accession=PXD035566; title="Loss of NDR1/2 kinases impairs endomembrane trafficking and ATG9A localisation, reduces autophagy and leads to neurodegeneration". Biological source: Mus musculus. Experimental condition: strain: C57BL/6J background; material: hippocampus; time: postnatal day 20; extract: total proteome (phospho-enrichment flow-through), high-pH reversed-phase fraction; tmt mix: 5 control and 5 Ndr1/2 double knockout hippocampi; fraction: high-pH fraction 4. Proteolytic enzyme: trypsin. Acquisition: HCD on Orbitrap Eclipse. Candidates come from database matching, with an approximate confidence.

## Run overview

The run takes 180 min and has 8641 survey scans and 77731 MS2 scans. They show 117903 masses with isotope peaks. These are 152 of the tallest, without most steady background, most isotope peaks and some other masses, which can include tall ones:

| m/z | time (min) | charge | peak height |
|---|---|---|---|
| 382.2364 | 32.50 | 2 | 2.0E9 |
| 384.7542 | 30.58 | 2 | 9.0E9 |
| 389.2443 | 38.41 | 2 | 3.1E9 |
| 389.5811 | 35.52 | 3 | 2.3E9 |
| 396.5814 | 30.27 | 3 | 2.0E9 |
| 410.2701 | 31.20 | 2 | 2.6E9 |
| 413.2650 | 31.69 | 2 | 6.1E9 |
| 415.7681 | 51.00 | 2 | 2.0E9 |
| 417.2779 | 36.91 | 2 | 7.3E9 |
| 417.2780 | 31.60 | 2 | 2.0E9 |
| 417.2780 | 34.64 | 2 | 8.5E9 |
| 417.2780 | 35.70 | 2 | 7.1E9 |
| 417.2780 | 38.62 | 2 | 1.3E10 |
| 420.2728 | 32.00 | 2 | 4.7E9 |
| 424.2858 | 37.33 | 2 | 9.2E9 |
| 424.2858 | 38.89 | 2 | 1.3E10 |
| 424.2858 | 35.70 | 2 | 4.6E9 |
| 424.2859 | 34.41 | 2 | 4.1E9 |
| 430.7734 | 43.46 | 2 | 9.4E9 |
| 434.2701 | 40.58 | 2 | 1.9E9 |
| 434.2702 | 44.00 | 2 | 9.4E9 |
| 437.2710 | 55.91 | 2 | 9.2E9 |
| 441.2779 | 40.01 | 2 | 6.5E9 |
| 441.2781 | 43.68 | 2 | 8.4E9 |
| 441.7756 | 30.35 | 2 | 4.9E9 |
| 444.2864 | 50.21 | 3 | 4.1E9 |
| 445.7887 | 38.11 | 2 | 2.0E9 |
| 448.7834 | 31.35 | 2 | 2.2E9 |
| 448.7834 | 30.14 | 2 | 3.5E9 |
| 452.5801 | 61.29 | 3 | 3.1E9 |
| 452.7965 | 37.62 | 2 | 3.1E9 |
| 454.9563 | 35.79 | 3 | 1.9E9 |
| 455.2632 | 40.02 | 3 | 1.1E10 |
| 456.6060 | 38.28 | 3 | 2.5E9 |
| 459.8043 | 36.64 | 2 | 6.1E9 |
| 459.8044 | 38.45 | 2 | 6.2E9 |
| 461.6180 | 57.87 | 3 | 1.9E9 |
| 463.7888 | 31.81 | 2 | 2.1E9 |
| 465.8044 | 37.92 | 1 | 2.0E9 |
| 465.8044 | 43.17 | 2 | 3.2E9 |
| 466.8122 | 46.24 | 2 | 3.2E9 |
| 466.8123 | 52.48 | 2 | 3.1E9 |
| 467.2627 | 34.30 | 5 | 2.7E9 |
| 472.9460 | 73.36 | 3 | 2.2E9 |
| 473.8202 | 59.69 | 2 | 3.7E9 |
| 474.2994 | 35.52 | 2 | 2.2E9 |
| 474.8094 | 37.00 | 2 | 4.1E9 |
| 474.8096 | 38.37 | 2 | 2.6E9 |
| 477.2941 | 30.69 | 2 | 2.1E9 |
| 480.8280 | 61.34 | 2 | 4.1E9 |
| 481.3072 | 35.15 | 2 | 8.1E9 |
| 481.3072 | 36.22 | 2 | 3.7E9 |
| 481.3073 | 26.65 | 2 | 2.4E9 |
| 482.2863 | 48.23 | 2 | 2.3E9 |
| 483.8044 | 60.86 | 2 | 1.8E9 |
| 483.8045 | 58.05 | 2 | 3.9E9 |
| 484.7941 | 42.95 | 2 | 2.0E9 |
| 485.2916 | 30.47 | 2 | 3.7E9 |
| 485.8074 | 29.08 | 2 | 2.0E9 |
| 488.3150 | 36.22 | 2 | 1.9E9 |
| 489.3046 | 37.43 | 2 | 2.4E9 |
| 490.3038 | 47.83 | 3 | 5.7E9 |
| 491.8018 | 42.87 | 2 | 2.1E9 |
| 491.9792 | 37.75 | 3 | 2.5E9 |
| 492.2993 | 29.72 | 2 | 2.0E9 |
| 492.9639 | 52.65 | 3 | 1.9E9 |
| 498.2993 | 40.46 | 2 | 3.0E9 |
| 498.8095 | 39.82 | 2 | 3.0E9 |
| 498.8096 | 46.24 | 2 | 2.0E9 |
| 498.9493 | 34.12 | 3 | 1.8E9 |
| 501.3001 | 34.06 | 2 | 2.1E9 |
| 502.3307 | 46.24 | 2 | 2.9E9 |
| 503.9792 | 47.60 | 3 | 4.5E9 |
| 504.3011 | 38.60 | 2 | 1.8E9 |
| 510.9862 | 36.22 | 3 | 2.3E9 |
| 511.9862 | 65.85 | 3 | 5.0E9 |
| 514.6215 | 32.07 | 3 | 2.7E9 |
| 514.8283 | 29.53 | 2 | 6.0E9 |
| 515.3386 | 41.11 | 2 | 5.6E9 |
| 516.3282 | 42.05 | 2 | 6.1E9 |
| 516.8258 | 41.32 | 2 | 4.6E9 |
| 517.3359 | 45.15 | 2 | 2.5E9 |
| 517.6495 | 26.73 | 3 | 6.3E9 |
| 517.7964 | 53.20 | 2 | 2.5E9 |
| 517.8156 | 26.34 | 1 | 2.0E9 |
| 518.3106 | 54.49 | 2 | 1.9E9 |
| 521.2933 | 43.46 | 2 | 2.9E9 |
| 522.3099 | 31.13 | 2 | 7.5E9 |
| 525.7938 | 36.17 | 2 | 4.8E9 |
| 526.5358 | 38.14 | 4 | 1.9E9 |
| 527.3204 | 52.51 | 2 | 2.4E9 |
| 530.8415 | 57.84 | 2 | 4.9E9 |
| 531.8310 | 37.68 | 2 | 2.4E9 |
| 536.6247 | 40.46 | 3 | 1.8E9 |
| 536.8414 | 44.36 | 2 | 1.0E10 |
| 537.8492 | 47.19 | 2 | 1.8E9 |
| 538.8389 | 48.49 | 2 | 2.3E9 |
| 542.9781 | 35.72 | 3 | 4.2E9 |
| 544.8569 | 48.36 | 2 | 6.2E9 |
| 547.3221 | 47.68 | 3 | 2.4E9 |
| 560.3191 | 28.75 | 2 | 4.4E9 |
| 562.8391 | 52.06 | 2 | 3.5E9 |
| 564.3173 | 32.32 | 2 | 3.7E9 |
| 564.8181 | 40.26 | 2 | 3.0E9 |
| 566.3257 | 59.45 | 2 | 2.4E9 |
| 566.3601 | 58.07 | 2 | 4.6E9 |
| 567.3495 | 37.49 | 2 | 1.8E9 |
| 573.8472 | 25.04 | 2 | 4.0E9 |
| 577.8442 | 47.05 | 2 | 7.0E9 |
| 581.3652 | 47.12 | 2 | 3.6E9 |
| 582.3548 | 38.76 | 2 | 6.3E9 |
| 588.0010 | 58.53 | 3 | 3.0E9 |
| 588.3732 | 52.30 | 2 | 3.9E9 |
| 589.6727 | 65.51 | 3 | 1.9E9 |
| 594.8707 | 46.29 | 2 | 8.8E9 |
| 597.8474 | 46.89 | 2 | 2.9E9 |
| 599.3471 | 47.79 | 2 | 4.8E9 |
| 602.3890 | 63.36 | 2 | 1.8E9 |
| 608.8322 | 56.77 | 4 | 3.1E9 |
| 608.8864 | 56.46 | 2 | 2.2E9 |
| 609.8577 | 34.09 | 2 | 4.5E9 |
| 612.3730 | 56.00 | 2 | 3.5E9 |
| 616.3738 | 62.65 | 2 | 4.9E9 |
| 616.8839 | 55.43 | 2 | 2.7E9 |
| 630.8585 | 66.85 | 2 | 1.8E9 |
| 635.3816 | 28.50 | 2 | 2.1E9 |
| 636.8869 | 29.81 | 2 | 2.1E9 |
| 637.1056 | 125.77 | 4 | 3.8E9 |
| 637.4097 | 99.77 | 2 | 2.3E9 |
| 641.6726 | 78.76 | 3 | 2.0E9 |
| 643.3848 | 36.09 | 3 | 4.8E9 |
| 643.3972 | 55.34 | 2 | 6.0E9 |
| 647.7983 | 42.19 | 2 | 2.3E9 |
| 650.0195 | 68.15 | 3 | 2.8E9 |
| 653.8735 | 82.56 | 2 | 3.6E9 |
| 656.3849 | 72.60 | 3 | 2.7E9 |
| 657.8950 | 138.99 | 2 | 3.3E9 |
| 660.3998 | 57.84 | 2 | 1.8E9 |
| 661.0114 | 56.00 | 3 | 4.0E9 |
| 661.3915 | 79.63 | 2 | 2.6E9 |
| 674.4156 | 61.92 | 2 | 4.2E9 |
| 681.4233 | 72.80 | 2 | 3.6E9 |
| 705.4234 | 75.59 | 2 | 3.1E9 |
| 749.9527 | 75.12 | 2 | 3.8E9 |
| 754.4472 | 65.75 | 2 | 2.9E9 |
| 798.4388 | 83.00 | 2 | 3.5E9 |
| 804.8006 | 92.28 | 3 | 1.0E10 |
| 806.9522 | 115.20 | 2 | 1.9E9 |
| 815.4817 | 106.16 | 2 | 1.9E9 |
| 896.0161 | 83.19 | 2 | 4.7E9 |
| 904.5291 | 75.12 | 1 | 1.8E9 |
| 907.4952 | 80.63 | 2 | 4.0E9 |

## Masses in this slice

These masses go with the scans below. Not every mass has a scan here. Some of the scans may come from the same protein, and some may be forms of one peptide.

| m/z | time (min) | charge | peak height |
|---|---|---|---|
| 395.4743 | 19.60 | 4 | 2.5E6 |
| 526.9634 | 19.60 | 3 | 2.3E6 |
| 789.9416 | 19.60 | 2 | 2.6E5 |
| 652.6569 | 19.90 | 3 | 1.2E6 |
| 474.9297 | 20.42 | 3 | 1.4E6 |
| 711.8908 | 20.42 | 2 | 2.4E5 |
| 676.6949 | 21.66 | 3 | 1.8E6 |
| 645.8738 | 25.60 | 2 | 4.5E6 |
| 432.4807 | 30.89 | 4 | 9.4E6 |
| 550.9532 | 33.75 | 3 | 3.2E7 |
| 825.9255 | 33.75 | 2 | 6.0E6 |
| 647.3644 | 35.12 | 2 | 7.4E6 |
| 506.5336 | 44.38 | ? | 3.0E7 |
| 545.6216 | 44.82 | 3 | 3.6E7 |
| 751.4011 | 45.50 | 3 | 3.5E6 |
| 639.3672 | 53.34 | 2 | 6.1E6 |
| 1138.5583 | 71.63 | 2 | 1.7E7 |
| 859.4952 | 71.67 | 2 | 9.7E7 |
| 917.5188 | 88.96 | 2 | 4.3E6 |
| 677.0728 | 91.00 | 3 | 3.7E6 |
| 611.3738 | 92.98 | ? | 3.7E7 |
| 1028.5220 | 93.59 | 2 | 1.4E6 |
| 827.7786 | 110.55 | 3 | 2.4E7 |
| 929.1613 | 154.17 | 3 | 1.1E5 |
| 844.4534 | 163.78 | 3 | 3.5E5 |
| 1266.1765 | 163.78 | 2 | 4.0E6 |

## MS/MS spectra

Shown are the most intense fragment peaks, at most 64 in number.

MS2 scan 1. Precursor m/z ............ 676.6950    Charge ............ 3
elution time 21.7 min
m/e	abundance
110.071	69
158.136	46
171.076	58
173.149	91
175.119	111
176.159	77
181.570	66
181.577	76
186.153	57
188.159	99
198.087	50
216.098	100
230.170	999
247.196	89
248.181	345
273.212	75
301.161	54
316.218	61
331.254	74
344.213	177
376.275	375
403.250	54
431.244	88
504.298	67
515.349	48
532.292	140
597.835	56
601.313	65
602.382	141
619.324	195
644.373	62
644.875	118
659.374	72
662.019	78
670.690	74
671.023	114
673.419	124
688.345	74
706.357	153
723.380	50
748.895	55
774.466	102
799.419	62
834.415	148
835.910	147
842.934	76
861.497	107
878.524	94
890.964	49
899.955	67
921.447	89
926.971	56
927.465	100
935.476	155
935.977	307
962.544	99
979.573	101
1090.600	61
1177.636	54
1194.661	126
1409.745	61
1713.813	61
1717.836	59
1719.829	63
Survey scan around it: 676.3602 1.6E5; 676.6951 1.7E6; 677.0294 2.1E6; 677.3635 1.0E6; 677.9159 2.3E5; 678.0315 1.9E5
Explained peaks:
m/z 198.09: SQ-H2O internal
m/z 216.10: SQ internal
m/z 230.17: intact tag
m/z 316.22: a1
m/z 344.21: b1
m/z 376.28: y1
m/z 403.25: a2
m/z 431.24: b2
m/z 504.30: a3
m/z 515.35: y2-NH3
m/z 532.29: b3
m/z 597.84: y9²⁺
m/z 601.31: b4-H2O
m/z 602.38: y3-NH3
m/z 619.32: b4
m/z 670.69: parent-H2O³⁺
m/z 671.02: parent-NH3³⁺
m/z 673.42: y4-NH3
m/z 688.35: b5-H2O
m/z 706.36: b5
m/z 748.90: y12²⁺
m/z 774.47: y5-NH3
m/z 799.42: y13²⁺
m/z 834.42: b6
m/z 842.93: y14²⁺
m/z 861.50: y6-NH3
m/z 878.52: y6
m/z 921.45: b7
m/z 962.54: y7-NH3
m/z 979.57: y7
m/z 1090.60: y8-NH3
m/z 1177.64: y9-NH3
m/z 1194.66: y9
m/z 1409.75: y11
Potential peptides: {"[TMT6plex]-NSTSSQSQTSTASRK[TMT6plex]": "99%"}

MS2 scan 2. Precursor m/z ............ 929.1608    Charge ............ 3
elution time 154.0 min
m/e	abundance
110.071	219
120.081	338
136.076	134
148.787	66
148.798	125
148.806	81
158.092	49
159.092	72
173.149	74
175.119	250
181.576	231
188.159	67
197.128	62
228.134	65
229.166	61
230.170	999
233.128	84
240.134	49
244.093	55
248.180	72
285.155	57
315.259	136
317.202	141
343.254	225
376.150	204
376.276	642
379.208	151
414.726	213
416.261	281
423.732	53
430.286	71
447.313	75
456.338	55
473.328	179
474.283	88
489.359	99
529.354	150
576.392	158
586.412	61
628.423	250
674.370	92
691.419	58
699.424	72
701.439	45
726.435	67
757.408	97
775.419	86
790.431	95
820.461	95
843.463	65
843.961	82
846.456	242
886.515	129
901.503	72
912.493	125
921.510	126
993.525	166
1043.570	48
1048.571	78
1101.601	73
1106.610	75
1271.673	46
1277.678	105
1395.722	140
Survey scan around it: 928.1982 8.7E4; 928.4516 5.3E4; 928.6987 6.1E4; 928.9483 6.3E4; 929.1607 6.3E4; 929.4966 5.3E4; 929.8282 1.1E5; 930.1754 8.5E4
Explained peaks:
m/z 120.08: imm F
m/z 136.08: imm Y
m/z 230.17: intact tag
m/z 285.16: LGN internal
m/z 317.20: b1
m/z 376.15: PYD internal
m/z 376.28: y1
m/z 489.36: y2
m/z 576.39: y3
m/z 674.37: b4
m/z 691.42: y4
m/z 757.41: b5-H2O
m/z 775.42: b5
m/z 820.46: y5
m/z 846.46: b6
m/z 921.51: y6
m/z 993.53: b7
m/z 1106.61: b8
m/z 1277.68: b10
m/z 1395.72: y10
Potential peptides: {"[TMT6plex]-SPPYTAFLGNLPYDVTEDSIK[TMT6plex]": "99%"}

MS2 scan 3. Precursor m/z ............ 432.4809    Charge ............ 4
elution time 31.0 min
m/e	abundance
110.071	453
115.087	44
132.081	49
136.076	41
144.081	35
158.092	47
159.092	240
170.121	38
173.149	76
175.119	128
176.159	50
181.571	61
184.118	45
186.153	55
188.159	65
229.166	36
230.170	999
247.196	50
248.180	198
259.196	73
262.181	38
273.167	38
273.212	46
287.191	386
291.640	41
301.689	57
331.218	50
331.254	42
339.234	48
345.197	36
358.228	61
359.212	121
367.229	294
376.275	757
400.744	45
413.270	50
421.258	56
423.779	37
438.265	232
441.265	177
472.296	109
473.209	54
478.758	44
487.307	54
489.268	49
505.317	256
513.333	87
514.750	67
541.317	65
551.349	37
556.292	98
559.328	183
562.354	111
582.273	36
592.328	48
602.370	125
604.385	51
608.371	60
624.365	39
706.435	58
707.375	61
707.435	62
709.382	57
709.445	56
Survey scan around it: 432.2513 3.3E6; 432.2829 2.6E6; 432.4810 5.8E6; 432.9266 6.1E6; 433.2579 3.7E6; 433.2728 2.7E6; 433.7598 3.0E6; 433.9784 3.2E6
Explained peaks:
m/z 110.07: imm H
m/z 159.09: imm W
m/z 230.17: intact tag
m/z 259.20: a1
m/z 273.17: y2-NH3²⁺
m/z 287.19: b1
m/z 376.28: y1
m/z 413.27: a3
m/z 441.27: b3
m/z 514.75: b9²⁺
m/z 556.29: b4
m/z 562.35: y2
Potential peptides: {"[TMT6plex]-GPGDGGSRDHWK[TMT6plex]": "99%"}

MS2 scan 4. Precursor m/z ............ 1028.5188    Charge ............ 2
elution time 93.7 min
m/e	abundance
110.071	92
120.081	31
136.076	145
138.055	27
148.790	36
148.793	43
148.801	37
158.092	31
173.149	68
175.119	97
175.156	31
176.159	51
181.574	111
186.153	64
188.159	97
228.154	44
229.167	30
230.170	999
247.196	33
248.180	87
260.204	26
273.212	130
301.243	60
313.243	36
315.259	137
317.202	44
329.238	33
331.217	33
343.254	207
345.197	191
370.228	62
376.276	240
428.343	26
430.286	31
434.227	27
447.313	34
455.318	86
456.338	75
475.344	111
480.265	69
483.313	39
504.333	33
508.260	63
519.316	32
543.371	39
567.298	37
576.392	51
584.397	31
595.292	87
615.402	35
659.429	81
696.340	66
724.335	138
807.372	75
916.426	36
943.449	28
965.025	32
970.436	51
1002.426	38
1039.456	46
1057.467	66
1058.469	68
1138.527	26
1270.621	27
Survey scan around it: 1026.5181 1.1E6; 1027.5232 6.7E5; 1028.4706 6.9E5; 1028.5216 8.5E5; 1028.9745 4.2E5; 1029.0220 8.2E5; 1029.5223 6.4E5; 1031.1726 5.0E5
Explained peaks:
m/z 136.08: imm Y
m/z 230.17: intact tag
m/z 317.20: a1
m/z 345.20: b1
m/z 376.28: y1
m/z 475.34: y2
m/z 480.27: a2
m/z 508.26: b2
m/z 567.30: a3
m/z 576.39: y3
m/z 595.29: b3
m/z 659.43: y4-CH4SO
m/z 696.34: a4
m/z 724.34: b4
m/z 807.37: b5-CH4SO
m/z 970.44: b6-CH4SO
m/z 1057.47: b7-CH4SO
m/z 1058.47: b7-CH4SO 13C
Potential peptides: {"[TMT6plex]-DYSEM[Oxidation]YSVIM[Oxidation]TVK[TMT6plex]": "98%"}

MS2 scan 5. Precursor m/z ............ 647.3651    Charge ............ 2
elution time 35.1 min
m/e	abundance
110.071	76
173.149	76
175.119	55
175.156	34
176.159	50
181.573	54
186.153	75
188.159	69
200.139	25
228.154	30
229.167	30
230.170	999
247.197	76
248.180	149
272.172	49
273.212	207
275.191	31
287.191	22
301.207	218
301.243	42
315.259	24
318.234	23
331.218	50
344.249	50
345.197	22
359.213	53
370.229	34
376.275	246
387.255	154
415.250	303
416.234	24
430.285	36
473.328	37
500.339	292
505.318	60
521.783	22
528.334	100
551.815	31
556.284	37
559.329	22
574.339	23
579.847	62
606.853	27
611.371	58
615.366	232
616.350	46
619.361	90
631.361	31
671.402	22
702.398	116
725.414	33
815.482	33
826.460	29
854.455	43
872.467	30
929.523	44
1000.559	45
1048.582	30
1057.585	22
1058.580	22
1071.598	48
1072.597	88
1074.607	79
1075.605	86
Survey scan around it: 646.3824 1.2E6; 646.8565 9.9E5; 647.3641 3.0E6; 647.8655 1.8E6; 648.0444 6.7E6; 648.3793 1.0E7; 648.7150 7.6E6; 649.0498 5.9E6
Explained peaks:
m/z 230.17: intact tag
m/z 273.21: a1
m/z 301.21: b1
m/z 376.28: y1
m/z 387.26: a2
m/z 415.25: b2
m/z 500.34: a3
m/z 505.32: y2
m/z 528.33: b3
m/z 611.37: b4-CH4SO
m/z 615.37: parent-CH4SO²⁺
m/z 619.36: y3
m/z 702.40: y4-CH4SO
m/z 725.41: b5-CH4SO
m/z 815.48: y5-CH4SO
m/z 854.46: b6-CH4SO
m/z 929.52: y6-CH4SO
Potential peptides: {"[TMT6plex]-ANIM[Oxidation]NEK[TMT6plex]": "98%"}

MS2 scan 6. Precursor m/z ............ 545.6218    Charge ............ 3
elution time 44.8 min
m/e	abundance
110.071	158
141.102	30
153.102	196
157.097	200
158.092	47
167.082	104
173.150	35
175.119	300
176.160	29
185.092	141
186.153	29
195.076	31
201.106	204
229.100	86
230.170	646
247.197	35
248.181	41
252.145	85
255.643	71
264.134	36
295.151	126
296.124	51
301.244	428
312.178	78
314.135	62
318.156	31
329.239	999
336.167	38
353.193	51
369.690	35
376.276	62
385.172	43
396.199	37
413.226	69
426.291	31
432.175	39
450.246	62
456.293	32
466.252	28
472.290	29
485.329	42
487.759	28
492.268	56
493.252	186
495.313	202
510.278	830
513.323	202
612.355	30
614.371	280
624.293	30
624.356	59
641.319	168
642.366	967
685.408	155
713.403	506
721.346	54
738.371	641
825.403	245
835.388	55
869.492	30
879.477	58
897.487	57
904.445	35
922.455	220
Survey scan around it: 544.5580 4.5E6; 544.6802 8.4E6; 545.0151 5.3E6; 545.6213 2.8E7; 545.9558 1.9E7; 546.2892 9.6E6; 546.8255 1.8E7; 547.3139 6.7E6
Explained peaks:
m/z 110.07: imm H
m/z 157.10: PS-CO internal
m/z 158.09: y1-NH3
m/z 167.08: PS-H2O internal
m/z 175.12: y1
m/z 185.09: PS internal
m/z 201.11: PM-CO internal
m/z 229.10: PM internal
m/z 230.17: intact tag
m/z 255.64: y4²⁺
m/z 295.15: y2-NH3
m/z 296.12: PSE-H2O internal
m/z 301.24: a1
m/z 312.18: y2
m/z 314.14: PSE internal
m/z 318.16: PTH-H2O internal
m/z 329.24: b1
m/z 336.17: PTH internal
m/z 369.69: y6²⁺
m/z 385.17: PSEA internal
m/z 396.20: y3-NH3
m/z 413.23: y3
m/z 426.29: b2
m/z 485.33: a3
m/z 492.27: y4-H2O
m/z 493.25: y4-NH3
m/z 495.31: b3-H2O
m/z 510.28: y4
m/z 513.32: b3
m/z 614.37: a4
m/z 624.29: y5-NH3
m/z 624.36: b4-H2O
m/z 641.32: y5
m/z 642.37: b4
m/z 685.41: a5
m/z 713.40: b5
m/z 721.35: y6-NH3
m/z 738.37: y6
m/z 825.40: y7
m/z 869.49: a7
m/z 879.48: b7-H2O
m/z 897.49: b7
m/z 904.45: y8-H2O
m/z 922.46: y8
Potential peptides: {"[TMT6plex]-VPSEAPSPMPTHR": "99%"}

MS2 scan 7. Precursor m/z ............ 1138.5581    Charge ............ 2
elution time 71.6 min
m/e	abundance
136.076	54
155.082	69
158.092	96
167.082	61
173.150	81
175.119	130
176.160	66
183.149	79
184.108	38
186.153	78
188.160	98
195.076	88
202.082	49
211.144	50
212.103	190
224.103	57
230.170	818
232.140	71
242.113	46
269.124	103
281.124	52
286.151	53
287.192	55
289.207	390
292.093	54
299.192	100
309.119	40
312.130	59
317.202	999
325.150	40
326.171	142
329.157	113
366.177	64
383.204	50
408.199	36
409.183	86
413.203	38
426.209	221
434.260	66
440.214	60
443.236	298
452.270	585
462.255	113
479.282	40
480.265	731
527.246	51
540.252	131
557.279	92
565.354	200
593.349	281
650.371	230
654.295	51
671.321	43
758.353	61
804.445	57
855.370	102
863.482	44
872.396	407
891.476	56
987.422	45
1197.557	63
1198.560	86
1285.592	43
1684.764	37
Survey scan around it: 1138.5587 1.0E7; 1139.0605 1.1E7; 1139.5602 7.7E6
Explained peaks:
m/z 136.08: imm Y
m/z 155.08: GP internal
m/z 158.09: y1-NH3
m/z 175.12: y1
m/z 183.15: PL-CO internal
m/z 184.11: NP-CO internal
m/z 202.08: NS internal
m/z 211.14: PL internal
m/z 212.10: NP internal
m/z 224.10: PGS-H2O internal
m/z 230.17: intact tag
m/z 232.14: y2
m/z 242.11: PGS internal
m/z 269.12: PNG internal
m/z 289.21: a1
m/z 317.20: b1
m/z 326.17: PLD internal
m/z 329.16: y3-NH3
m/z 413.20: SPLD internal
m/z 426.21: y4-NH3
m/z 440.21: PLDN internal
m/z 443.24: y4
m/z 452.27: a2
m/z 462.26: b2-H2O
m/z 480.27: b2
m/z 527.25: PLDNS internal
m/z 540.25: y5-NH3
m/z 557.28: y5
m/z 565.35: a3
m/z 593.35: b3
m/z 650.37: b4
m/z 654.30: y6-NH3
m/z 671.32: y6
m/z 758.35: y7
m/z 804.45: b6
m/z 855.37: y8-NH3
m/z 863.48: a7
m/z 872.40: y8
m/z 891.48: b7
m/z 987.42: y9
m/z 1197.56: y11
m/z 1198.56: y11 13C
Potential peptides: {"[TMT6plex]-SYLGPGSTSPLDNSNNPNGR": "99%"}

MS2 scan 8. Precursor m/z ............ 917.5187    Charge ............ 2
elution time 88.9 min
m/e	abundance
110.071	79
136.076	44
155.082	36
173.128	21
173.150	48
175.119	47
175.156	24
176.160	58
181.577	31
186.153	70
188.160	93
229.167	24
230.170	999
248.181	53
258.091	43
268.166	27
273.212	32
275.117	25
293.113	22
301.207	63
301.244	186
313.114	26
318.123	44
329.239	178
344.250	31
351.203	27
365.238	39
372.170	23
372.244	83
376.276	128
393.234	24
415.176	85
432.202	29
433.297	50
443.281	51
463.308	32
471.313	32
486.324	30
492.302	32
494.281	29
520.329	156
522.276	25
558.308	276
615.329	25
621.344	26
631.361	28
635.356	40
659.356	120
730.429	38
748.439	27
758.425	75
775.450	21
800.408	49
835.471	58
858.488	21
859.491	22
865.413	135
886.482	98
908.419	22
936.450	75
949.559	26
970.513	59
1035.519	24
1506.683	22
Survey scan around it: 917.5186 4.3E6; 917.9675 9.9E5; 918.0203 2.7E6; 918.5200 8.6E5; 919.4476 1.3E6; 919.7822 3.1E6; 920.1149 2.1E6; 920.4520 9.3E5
Explained peaks:
m/z 230.17: intact tag
m/z 301.24: a1
m/z 329.24: b1
m/z 376.28: y1
m/z 433.30: y2
m/z 443.28: b2
m/z 520.33: y3
m/z 558.31: b3
m/z 631.36: a4
m/z 635.36: y4
m/z 659.36: b4
m/z 730.43: y5-H2O
m/z 748.44: y5
m/z 758.43: b5
m/z 835.47: y6
m/z 858.49: a6
m/z 859.49: a6 13C
m/z 886.48: b6
Potential peptides: {"[TMT6plex]-VNDTVQISLDSGK[TMT6plex]": "99%"}
Probable co-eluting peptide: [TMT6plex]-VYEEDAVPGLTPC[Carbamidomethyl]R [z=2] - y1 175.12, y3 432.20, b2 492.30, b3 621.34, y7 800.41, b5 865.41, b6 936.45, y9 970.51, b7 1035.52, y13 1506.68

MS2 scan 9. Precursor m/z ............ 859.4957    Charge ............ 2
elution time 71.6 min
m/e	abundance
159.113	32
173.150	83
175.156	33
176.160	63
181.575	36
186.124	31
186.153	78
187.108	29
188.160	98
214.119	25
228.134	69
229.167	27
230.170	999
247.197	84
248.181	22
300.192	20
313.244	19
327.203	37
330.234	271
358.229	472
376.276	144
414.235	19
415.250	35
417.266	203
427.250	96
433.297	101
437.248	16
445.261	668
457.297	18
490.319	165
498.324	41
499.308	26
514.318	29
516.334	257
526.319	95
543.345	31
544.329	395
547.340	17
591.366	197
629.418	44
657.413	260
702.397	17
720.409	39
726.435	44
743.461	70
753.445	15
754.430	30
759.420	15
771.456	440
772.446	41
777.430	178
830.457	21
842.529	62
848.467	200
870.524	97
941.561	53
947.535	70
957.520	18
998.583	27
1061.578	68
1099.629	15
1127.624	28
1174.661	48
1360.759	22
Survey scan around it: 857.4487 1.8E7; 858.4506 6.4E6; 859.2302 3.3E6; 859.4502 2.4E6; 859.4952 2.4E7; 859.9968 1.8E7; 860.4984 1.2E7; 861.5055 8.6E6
Explained peaks:
m/z 159.11: SV-CO internal
m/z 186.12: NV-CO internal
m/z 187.11: SV internal
m/z 214.12: NV internal
m/z 228.13: LN internal
m/z 230.17: intact tag
m/z 300.19: SVL internal
m/z 327.20: VLN internal
m/z 330.23: a1
m/z 358.23: b1
m/z 376.28: y1
m/z 414.24: SVLN internal
m/z 417.27: a2
m/z 427.25: b2-H2O
m/z 433.30: y2
m/z 445.26: b2
m/z 490.32: y3
m/z 516.33: a3
m/z 526.32: b3-H2O
m/z 544.33: b3
m/z 591.37: y4
m/z 629.42: a4
m/z 657.41: b4
m/z 702.40: y5-H2O
m/z 720.41: y5
m/z 743.46: a5
m/z 753.45: b5-H2O
m/z 754.43: b5-NH3
m/z 759.42: y6-H2O
m/z 771.46: b5
m/z 777.43: y6
m/z 830.46: y7-H2O
m/z 842.53: a6
m/z 848.47: y7
m/z 870.52: b6
m/z 941.56: b7
m/z 947.54: y8
m/z 998.58: b8
m/z 1061.58: y9
m/z 1099.63: a9
m/z 1127.62: b9
m/z 1174.66: y10
m/z 1360.76: y12
Potential peptides: {"[TMT6plex]-QSVLNVAGETGGK[TMT6plex]": "99%"}

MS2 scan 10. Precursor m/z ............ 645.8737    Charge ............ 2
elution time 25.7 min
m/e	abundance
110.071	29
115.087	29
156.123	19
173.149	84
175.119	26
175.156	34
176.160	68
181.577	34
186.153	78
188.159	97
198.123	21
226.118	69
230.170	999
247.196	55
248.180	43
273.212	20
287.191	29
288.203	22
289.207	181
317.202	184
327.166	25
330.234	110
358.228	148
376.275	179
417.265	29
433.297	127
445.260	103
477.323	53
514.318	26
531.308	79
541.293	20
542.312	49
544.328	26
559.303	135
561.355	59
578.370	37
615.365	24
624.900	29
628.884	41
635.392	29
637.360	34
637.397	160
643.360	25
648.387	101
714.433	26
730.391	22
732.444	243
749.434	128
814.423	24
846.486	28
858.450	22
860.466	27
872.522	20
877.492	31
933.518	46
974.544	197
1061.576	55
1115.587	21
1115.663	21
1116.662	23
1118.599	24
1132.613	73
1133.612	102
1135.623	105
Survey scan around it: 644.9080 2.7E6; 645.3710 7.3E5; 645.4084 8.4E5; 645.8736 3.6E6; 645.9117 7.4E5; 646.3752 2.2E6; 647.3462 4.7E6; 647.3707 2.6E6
Explained peaks:
m/z 230.17: intact tag
m/z 330.23: a1
m/z 358.23: b1
m/z 376.28: y1
m/z 417.27: a2
m/z 445.26: b2
m/z 477.32: y2
m/z 531.31: a3
m/z 541.29: b3-H2O
m/z 559.30: b3
m/z 578.37: y3
m/z 635.39: y4
m/z 637.36: parent-NH3²⁺
m/z 714.43: y5-H2O
m/z 732.44: y5
m/z 814.42: b6
m/z 846.49: y6
m/z 933.52: y7
Potential peptides: {"[TMT6plex]-QSNPGTTK[TMT6plex]": "98%"}
Probable co-eluting peptide: [TMT6plex]-SPQTSQGK[TMT6plex] [z=2] - y2 433.30, b3 542.31, y3 561.36, b4 643.36, y4 648.39, b5 730.39, y5 749.43, b6 858.45, y6 877.49, y7 974.54

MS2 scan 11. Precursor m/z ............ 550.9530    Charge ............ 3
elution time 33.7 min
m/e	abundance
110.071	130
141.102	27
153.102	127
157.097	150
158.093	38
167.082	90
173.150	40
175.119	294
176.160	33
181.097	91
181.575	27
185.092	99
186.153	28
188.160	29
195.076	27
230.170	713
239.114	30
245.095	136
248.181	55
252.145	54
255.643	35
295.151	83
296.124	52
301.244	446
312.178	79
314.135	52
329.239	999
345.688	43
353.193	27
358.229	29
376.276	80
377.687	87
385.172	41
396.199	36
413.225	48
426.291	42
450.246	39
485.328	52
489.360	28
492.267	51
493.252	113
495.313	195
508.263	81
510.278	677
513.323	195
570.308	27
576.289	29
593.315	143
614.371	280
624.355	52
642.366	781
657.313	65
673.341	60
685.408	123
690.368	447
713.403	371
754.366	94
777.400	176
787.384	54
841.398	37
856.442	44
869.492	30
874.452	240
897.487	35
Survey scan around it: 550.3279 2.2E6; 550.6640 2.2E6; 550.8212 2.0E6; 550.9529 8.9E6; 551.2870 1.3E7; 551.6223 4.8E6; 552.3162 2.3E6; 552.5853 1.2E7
Relative to scan 6, this peptide measures about 15.99 Da heavier. The peaks in common include scan 6's b4, b5, b7, y1, y2, y3, y4 and y4²⁺. Shifted by that mass, divided by the ion's charge: scan 6's y5 to 657.31, y6 to 754.37, y6²⁺ to 377.69, y7 to 841.40.
Explained peaks:
m/z 110.07: imm H
m/z 157.10: PS-CO internal
m/z 158.09: y1-NH3
m/z 167.08: PS-H2O internal
m/z 175.12: y1
m/z 185.09: PS internal
m/z 230.17: intact tag
m/z 239.11: TH internal
m/z 245.10: PM[Oxidation] internal
m/z 255.64: y4²⁺
m/z 295.15: y2-NH3
m/z 296.12: PSE-H2O internal
m/z 301.24: a1
m/z 312.18: y2
m/z 314.14: PSE internal
m/z 329.24: b1
m/z 345.69: y6-CH4SO²⁺
m/z 377.69: y6²⁺
m/z 385.17: PSEA internal
m/z 396.20: y3-NH3
m/z 413.23: y3
m/z 426.29: b2
m/z 485.33: a3
m/z 492.27: y4-H2O
m/z 493.25: y4-NH3
m/z 495.31: b3-H2O
m/z 510.28: y4
m/z 513.32: b3
m/z 593.32: y5-CH4SO
m/z 614.37: a4
m/z 624.36: b4-H2O
m/z 642.37: b4
m/z 657.31: y5
m/z 685.41: a5
m/z 690.37: y6-CH4SO
m/z 713.40: b5
m/z 754.37: y6
m/z 777.40: y7-CH4SO
m/z 841.40: y7
m/z 869.49: a7
m/z 874.45: y8-CH4SO
m/z 897.49: b7
Potential peptides: {"[TMT6plex]-VPSEAPSPM[Oxidation]PTHR": "99%"}

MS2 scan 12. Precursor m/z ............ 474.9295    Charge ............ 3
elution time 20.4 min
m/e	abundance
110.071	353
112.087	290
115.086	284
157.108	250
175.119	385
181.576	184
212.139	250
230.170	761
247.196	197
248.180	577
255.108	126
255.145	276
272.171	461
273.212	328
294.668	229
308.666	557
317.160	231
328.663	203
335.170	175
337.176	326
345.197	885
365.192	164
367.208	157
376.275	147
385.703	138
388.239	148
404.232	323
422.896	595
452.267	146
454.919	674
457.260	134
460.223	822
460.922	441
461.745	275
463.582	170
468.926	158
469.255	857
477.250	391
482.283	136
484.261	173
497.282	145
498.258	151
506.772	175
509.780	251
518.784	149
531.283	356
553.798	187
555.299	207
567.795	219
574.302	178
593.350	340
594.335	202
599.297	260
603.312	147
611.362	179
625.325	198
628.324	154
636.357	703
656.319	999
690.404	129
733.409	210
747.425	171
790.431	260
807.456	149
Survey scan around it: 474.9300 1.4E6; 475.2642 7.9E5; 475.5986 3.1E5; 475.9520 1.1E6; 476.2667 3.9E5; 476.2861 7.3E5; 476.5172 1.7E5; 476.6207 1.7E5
Explained peaks:
m/z 112.09: imm R-NH3
m/z 157.11: y1-H2O
m/z 175.12: y1
m/z 230.17: intact tag
m/z 255.15: y2-NH3
m/z 272.17: y2
m/z 308.67: b3²⁺
m/z 328.66: b4-NH3²⁺
m/z 337.18: b4²⁺
m/z 345.20: b1
m/z 367.21: y6-NH3²⁺
m/z 385.70: b5²⁺
m/z 404.23: y7²⁺
m/z 460.22: b2
m/z 468.93: parent-H2O³⁺
m/z 469.26: parent-NH3³⁺
m/z 482.28: y8²⁺
m/z 498.26: b7²⁺
m/z 531.28: y9-NH3²⁺
m/z 567.80: b8-NH3²⁺
m/z 599.30: b3-NH3
m/z 636.36: y5-NH3
m/z 656.32: b4-NH3
m/z 733.41: y6-NH3
m/z 790.43: y7-NH3
m/z 807.46: y7
Potential peptides: {"[TMT6plex]-DDRGPPQRPR": "99%"}

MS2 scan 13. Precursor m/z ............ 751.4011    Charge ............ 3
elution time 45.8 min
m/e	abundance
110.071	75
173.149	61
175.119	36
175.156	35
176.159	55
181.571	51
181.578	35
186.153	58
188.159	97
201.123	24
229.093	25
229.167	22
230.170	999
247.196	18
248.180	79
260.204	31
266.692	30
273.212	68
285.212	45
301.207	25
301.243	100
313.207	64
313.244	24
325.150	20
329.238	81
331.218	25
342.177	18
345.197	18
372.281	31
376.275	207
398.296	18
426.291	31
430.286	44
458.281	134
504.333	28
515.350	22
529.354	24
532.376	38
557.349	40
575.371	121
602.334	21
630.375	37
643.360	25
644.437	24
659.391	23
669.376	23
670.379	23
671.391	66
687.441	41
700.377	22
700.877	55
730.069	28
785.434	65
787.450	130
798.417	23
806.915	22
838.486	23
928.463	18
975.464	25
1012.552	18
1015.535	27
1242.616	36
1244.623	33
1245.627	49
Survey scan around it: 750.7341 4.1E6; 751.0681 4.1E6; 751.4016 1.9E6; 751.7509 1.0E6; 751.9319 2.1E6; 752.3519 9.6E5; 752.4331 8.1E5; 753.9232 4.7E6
Explained peaks: nothing assigned
Potential peptides: none found

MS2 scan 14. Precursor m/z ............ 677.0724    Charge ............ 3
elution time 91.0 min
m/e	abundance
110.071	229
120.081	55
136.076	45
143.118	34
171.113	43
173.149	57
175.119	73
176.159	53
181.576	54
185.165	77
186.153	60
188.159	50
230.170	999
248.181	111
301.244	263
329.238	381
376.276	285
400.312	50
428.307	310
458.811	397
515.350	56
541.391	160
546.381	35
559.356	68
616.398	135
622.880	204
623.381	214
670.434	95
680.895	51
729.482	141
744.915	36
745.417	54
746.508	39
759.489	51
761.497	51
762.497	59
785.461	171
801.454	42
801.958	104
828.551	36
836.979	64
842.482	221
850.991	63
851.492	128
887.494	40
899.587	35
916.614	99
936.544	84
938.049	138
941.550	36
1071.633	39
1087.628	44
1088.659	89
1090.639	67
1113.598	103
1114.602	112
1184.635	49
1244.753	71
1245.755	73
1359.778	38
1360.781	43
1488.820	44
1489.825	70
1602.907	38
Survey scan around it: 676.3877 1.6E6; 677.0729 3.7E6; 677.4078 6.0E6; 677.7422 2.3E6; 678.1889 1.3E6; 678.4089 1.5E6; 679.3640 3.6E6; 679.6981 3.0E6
Explained peaks:
m/z 143.12: AV-CO internal
m/z 171.11: AV internal
m/z 230.17: intact tag
m/z 301.24: a1
m/z 329.24: b1
m/z 376.28: y1
m/z 400.31: a2
m/z 428.31: b2
m/z 458.81: y6²⁺
m/z 515.35: y2-NH3
m/z 541.39: b3
m/z 616.40: y3-NH3
m/z 622.88: y10²⁺
m/z 623.38: y10²⁺ 13C
m/z 670.43: b4
m/z 729.48: y4-NH3
m/z 744.92: y12²⁺
m/z 745.42: y12²⁺ 13C
m/z 746.51: y4
m/z 785.46: b5
m/z 801.45: y13²⁺
m/z 828.55: y5-NH3
m/z 842.48: b6
m/z 850.99: y14²⁺
m/z 851.49: y14²⁺ 13C
m/z 899.59: y6-NH3
m/z 916.61: y6
m/z 941.55: b7
m/z 1071.63: y8-NH3
m/z 1088.66: y8
m/z 1113.60: b9
m/z 1114.60: b9 13C
m/z 1184.64: b10
m/z 1244.75: y10
m/z 1245.76: y10 13C
m/z 1359.78: y11
m/z 1360.78: y11 13C
m/z 1488.82: y12
m/z 1489.83: y12 13C
Potential peptides: {"[TMT6plex]-VVIEDGVGDAVLTRK[TMT6plex]": "99%"}

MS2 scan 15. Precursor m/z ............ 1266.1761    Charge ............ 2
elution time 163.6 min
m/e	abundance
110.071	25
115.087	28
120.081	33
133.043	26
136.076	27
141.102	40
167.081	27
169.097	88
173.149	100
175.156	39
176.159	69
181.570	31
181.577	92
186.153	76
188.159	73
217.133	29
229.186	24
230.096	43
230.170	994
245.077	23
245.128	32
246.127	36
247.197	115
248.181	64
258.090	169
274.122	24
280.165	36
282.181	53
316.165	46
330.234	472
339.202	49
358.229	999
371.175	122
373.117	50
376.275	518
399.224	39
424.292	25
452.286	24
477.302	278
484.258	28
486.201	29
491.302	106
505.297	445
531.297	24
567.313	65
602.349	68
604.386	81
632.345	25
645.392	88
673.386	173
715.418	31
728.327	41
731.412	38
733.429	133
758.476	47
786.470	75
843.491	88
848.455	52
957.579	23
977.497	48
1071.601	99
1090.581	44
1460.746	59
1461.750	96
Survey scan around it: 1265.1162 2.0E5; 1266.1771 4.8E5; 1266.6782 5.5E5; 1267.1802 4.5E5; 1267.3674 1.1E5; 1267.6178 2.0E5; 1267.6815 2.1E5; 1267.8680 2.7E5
Explained peaks:
m/z 120.08: imm F
m/z 133.04: imm C(cam)
m/z 141.10: PA-CO internal
m/z 169.10: PA internal
m/z 217.13: FP-CO internal
m/z 230.10: PC[Carbamidomethyl]-CO internal
m/z 230.17: intact tag
m/z 245.08: ED internal
m/z 245.13: FP internal
m/z 246.13: C[Carbamidomethyl]L-CO internal
m/z 258.09: PC[Carbamidomethyl] internal
m/z 274.12: C[Carbamidomethyl]L internal
m/z 282.18: PAL internal
m/z 316.17: FPA internal
m/z 330.23: a1
m/z 339.20: PALG internal
m/z 358.23: b1
m/z 371.18: PC[Carbamidomethyl]L internal
m/z 373.12: DPC[Carbamidomethyl] internal
m/z 376.28: y1
m/z 399.22: LGLD internal
m/z 452.29: PALGL internal
m/z 477.30: a2
m/z 484.26: PC[Carbamidomethyl]LL internal
m/z 486.20: LDPC[Carbamidomethyl] internal
m/z 491.30: y2
m/z 505.30: b2
m/z 567.31: PALGLD internal
m/z 602.35: b3
m/z 604.39: y3
m/z 645.39: a4
m/z 673.39: b4
m/z 715.42: y4-H2O
m/z 728.33: PC[Carbamidomethyl]LLED internal
m/z 733.43: y4
m/z 758.48: a5
m/z 786.47: b5
m/z 843.49: b6
m/z 848.46: y5
m/z 977.50: y6
m/z 1071.60: b8
m/z 1090.58: y7
m/z 1460.75: y10
m/z 1461.75: y10 13C
Potential peptides: {"[TMT6plex]-QFPALGLDPC[Carbamidomethyl]LLEDELDK[TMT6plex]": "99%"}

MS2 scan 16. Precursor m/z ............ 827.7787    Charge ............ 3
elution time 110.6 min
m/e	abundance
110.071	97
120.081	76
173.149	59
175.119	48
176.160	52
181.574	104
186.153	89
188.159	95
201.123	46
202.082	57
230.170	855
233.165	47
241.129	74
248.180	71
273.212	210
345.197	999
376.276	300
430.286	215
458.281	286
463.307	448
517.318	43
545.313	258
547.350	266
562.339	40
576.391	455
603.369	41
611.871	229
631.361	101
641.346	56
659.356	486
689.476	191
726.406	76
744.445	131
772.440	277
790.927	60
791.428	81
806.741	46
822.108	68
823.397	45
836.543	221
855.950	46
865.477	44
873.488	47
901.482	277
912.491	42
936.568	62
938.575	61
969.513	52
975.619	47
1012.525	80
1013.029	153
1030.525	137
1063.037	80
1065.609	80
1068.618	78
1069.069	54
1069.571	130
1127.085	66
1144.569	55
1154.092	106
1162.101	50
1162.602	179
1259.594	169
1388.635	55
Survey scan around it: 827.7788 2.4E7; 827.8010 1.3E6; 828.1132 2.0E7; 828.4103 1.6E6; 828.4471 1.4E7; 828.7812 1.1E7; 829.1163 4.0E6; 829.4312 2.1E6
Explained peaks:
m/z 120.08: imm F
m/z 201.12: IS internal
m/z 202.08: SN internal
m/z 230.17: intact tag
m/z 345.20: b1
m/z 376.28: y1
m/z 430.29: a2
m/z 458.28: b2
m/z 463.31: y2
m/z 517.32: a3
m/z 545.31: b3
m/z 547.35: y7²⁺
m/z 576.39: y3
m/z 611.87: y8²⁺
m/z 631.36: a4
m/z 641.35: b4-H2O
m/z 659.36: b4
m/z 689.48: y4
m/z 726.41: y10²⁺
m/z 744.45: a5
m/z 772.44: b5
m/z 790.93: y11²⁺
m/z 791.43: y11²⁺ 13C
m/z 822.11: parent-NH3³⁺
m/z 823.40: b12²⁺
m/z 836.54: y5
m/z 873.49: a6
m/z 901.48: b6
m/z 975.62: y6-NH3
m/z 1012.53: y15²⁺
m/z 1013.03: y15²⁺ 13C
m/z 1030.53: b7
m/z 1069.07: y16²⁺
m/z 1069.57: y16²⁺ 13C
m/z 1144.57: b8
m/z 1259.59: b9
m/z 1388.64: b10
Potential peptides: {"[TMT6plex]-DISNLEENDETRFILSK[TMT6plex]": "99%"}

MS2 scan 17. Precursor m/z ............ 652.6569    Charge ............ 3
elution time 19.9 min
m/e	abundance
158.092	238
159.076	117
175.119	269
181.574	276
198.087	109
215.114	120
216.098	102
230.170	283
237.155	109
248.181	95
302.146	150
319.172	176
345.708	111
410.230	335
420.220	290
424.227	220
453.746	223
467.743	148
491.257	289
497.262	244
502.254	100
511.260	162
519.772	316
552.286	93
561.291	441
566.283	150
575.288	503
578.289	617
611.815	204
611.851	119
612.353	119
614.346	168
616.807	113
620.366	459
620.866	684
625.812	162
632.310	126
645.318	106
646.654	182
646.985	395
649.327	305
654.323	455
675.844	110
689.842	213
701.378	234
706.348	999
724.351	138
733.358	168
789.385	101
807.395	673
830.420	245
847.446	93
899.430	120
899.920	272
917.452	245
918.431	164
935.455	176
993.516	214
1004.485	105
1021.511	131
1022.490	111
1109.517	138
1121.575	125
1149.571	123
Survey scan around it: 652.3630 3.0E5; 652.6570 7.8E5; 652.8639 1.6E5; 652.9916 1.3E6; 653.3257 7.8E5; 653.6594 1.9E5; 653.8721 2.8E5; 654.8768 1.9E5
Explained peaks:
m/z 158.09: y1-NH3
m/z 159.08: TG internal
m/z 175.12: y1
m/z 198.09: SQ-H2O internal
m/z 215.11: y2-NH3
m/z 216.10: SQ internal
m/z 230.17: intact tag
m/z 237.16: b2²⁺
m/z 302.15: y3-NH3
m/z 319.17: y3
m/z 420.22: y4
m/z 424.23: b6²⁺
m/z 467.74: b7²⁺
m/z 491.26: y5
m/z 502.25: b8-H2O²⁺
m/z 511.26: b8²⁺
m/z 566.28: b9-H2O²⁺
m/z 575.29: b9²⁺
m/z 578.29: y6
m/z 614.35: b4-NH3
m/z 616.81: b10-H2O²⁺
m/z 625.81: b10²⁺
m/z 645.32: b11-H2O²⁺
m/z 646.65: parent-H2O³⁺
m/z 646.99: parent-NH3³⁺
m/z 649.33: y7
m/z 654.32: b11²⁺
m/z 689.84: b12²⁺
m/z 701.38: b5-NH3
m/z 706.35: y8
m/z 724.35: b13-H2O²⁺
m/z 733.36: b13²⁺
m/z 789.39: y9-H2O
m/z 807.40: y9
m/z 830.42: b6-NH3
m/z 847.45: b6
m/z 917.45: b7-NH3
m/z 918.43: y10-NH3
m/z 935.46: y10
m/z 993.52: a8
m/z 1004.49: b8-NH3
m/z 1021.51: b8
m/z 1022.49: y11
m/z 1109.52: y12
m/z 1121.58: a9
m/z 1149.57: b9
Potential peptides: {"[TMT6plex]-SRTGSESSQTGASATSGR": "99%"}

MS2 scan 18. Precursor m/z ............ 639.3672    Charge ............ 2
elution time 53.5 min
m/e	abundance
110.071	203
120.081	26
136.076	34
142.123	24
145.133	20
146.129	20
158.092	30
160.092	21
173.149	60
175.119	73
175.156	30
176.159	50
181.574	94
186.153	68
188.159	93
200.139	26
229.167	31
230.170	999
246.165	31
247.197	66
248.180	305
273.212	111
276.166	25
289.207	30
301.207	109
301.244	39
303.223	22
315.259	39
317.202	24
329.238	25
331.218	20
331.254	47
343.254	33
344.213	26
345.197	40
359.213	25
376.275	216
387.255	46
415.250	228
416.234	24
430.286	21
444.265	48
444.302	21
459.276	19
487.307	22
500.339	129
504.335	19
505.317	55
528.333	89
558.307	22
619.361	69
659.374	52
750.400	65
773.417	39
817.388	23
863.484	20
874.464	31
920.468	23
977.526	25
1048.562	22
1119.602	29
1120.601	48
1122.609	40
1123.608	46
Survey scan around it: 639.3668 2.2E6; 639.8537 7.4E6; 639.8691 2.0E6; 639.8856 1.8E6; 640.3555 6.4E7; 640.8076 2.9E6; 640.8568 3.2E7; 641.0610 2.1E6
Relative to scan 5, this peptide measures about 16.00 Da lighter. Shared peaks include that scan's b1, b2, b3, y1, y2 and y3.
Explained peaks:
m/z 230.17: intact tag
m/z 273.21: a1
m/z 301.21: b1
m/z 376.28: y1
m/z 387.26: a2
m/z 415.25: b2
m/z 487.31: y2-H2O
m/z 500.34: a3
m/z 505.32: y2
m/z 528.33: b3
m/z 619.36: y3
m/z 659.37: b4
m/z 750.40: y4
m/z 773.42: b5
m/z 863.48: y5
m/z 977.53: y6
Potential peptides: {"[TMT6plex]-ANIMNEK[TMT6plex]": "99%"}

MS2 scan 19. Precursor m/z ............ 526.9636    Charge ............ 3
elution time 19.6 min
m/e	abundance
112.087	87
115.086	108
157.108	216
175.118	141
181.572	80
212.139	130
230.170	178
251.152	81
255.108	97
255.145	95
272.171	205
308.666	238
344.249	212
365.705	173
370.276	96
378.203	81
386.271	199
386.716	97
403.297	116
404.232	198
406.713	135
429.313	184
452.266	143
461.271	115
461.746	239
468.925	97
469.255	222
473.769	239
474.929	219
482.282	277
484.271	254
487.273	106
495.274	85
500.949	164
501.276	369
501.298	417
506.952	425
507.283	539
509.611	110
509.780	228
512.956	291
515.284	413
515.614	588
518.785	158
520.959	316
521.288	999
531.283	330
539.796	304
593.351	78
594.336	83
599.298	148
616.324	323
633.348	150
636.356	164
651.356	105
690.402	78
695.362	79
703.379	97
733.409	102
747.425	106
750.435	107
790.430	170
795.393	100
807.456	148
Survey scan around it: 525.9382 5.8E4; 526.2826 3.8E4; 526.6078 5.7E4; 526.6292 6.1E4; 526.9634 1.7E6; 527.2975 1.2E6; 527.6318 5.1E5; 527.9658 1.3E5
Relative to scan 12, this peptide measures about 156.10 Da heavier. Shared peaks include that scan's y1, y2, y7, y7²⁺ and y8²⁺. Shifted by that mass, divided by the ion's charge: scan 12's b1 to 501.30 (b2 here), b2 to 616.32 (b3 here), b3²⁺ to 386.72 (b4²⁺ here).
Explained peaks:
m/z 112.09: imm R-NH3
m/z 157.11: y1-H2O
m/z 175.12: y1
m/z 230.17: intact tag
m/z 251.15: b2²⁺
m/z 255.15: y2-NH3
m/z 272.17: y2
m/z 308.67: b3²⁺
m/z 378.20: b4-NH3²⁺
m/z 386.27: b1
m/z 386.72: b4²⁺
m/z 404.23: y7²⁺
m/z 406.71: b5-NH3²⁺
m/z 473.77: y8-NH3²⁺
m/z 482.28: y8²⁺
m/z 484.27: b2-NH3
m/z 501.30: b2
m/z 520.96: parent-H2O³⁺
m/z 521.29: parent-NH3³⁺
m/z 531.28: y9-NH3²⁺
m/z 539.80: y9²⁺
m/z 599.30: b3-NH3
m/z 616.32: b3
m/z 636.36: y5-NH3
m/z 733.41: y6-NH3
m/z 750.44: y6
m/z 790.43: y7-NH3
m/z 807.46: y7
Potential peptides: {"[TMT6plex]-RDDRGPPQRPR": "99%"}

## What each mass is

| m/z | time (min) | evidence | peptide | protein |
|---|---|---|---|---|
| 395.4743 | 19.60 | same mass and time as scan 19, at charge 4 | [TMT6plex]-RDDRGPPQRPR | Eif4b |
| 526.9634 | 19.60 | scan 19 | [TMT6plex]-RDDRGPPQRPR | Eif4b |
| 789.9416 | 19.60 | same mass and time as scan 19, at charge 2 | [TMT6plex]-RDDRGPPQRPR | Eif4b |
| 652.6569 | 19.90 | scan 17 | [TMT6plex]-SRTGSESSQTGASATSGR | Eif4b |
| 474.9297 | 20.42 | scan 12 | [TMT6plex]-DDRGPPQRPR | Eif4b |
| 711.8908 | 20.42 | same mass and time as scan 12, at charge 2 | [TMT6plex]-DDRGPPQRPR | Eif4b |
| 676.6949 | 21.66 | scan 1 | [TMT6plex]-NSTSSQSQTSTASRK[TMT6plex] | Fip1l1 |
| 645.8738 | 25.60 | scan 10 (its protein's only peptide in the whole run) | [TMT6plex]-QSNPGTTK[TMT6plex] | Ncoa6 (rests on one peptide) |
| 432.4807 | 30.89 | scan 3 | [TMT6plex]-GPGDGGSRDHWK[TMT6plex] | Eif4b |
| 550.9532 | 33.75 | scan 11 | [TMT6plex]-VPSEAPSPM[Oxidation]PTHR | Slc6a17 |
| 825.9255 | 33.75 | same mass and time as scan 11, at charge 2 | [TMT6plex]-VPSEAPSPM[Oxidation]PTHR | Slc6a17 |
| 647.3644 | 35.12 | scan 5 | [TMT6plex]-ANIM[Oxidation]NEK[TMT6plex] | Slc6a17 |
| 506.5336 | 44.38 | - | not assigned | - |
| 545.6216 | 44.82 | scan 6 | [TMT6plex]-VPSEAPSPMPTHR | Slc6a17 |
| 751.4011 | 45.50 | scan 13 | not assigned | - |
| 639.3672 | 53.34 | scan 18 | [TMT6plex]-ANIMNEK[TMT6plex] | Slc6a17 |
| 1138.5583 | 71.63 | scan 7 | [TMT6plex]-SYLGPGSTSPLDNSNNPNGR | Slc6a17 |
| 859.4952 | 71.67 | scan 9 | [TMT6plex]-QSVLNVAGETGGK[TMT6plex] | Slc6a17 |
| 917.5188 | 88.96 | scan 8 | [TMT6plex]-VNDTVQISLDSGK[TMT6plex] | a variant or close relative of Rps4x |
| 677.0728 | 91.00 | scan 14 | [TMT6plex]-VVIEDGVGDAVLTRK[TMT6plex] | C3 |
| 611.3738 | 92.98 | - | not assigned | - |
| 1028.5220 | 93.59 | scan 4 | [TMT6plex]-DYSEM[Oxidation]YSVIM[Oxidation]TVK[TMT6plex] | Slc6a17 |
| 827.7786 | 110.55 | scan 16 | [TMT6plex]-DISNLEENDETRFILSK[TMT6plex] | Slc6a17 |
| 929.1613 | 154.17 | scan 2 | [TMT6plex]-SPPYTAFLGNLPYDVTEDSIK[TMT6plex] | Eif4b |
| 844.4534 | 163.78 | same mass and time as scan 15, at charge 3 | [TMT6plex]-QFPALGLDPC[Carbamidomethyl]LLEDELDK[TMT6plex] | Slc6a17 |
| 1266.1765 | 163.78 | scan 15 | [TMT6plex]-QFPALGLDPC[Carbamidomethyl]LLEDELDK[TMT6plex] | Slc6a17 |

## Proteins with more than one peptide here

- Scans 2, 3, 12, 17 and 19: 5 peptides of Eukaryotic translation initiation factor 4B (Eif4b, Q8BGD9). These scans cover residues 93-113, 323-333, 418-435 and 546-557 of its 611 residues.
- Scans 4, 5, 6, 7, 9, 11, 15, 16 and 18: 7 peptides of Sodium-dependent neutral amino acid transporter SLC6A17 (Slc6a17, Q8BJI1). These scans cover residues 35-47, 359-365, 401-413, 416-433 and 663-712 of its 727 residues.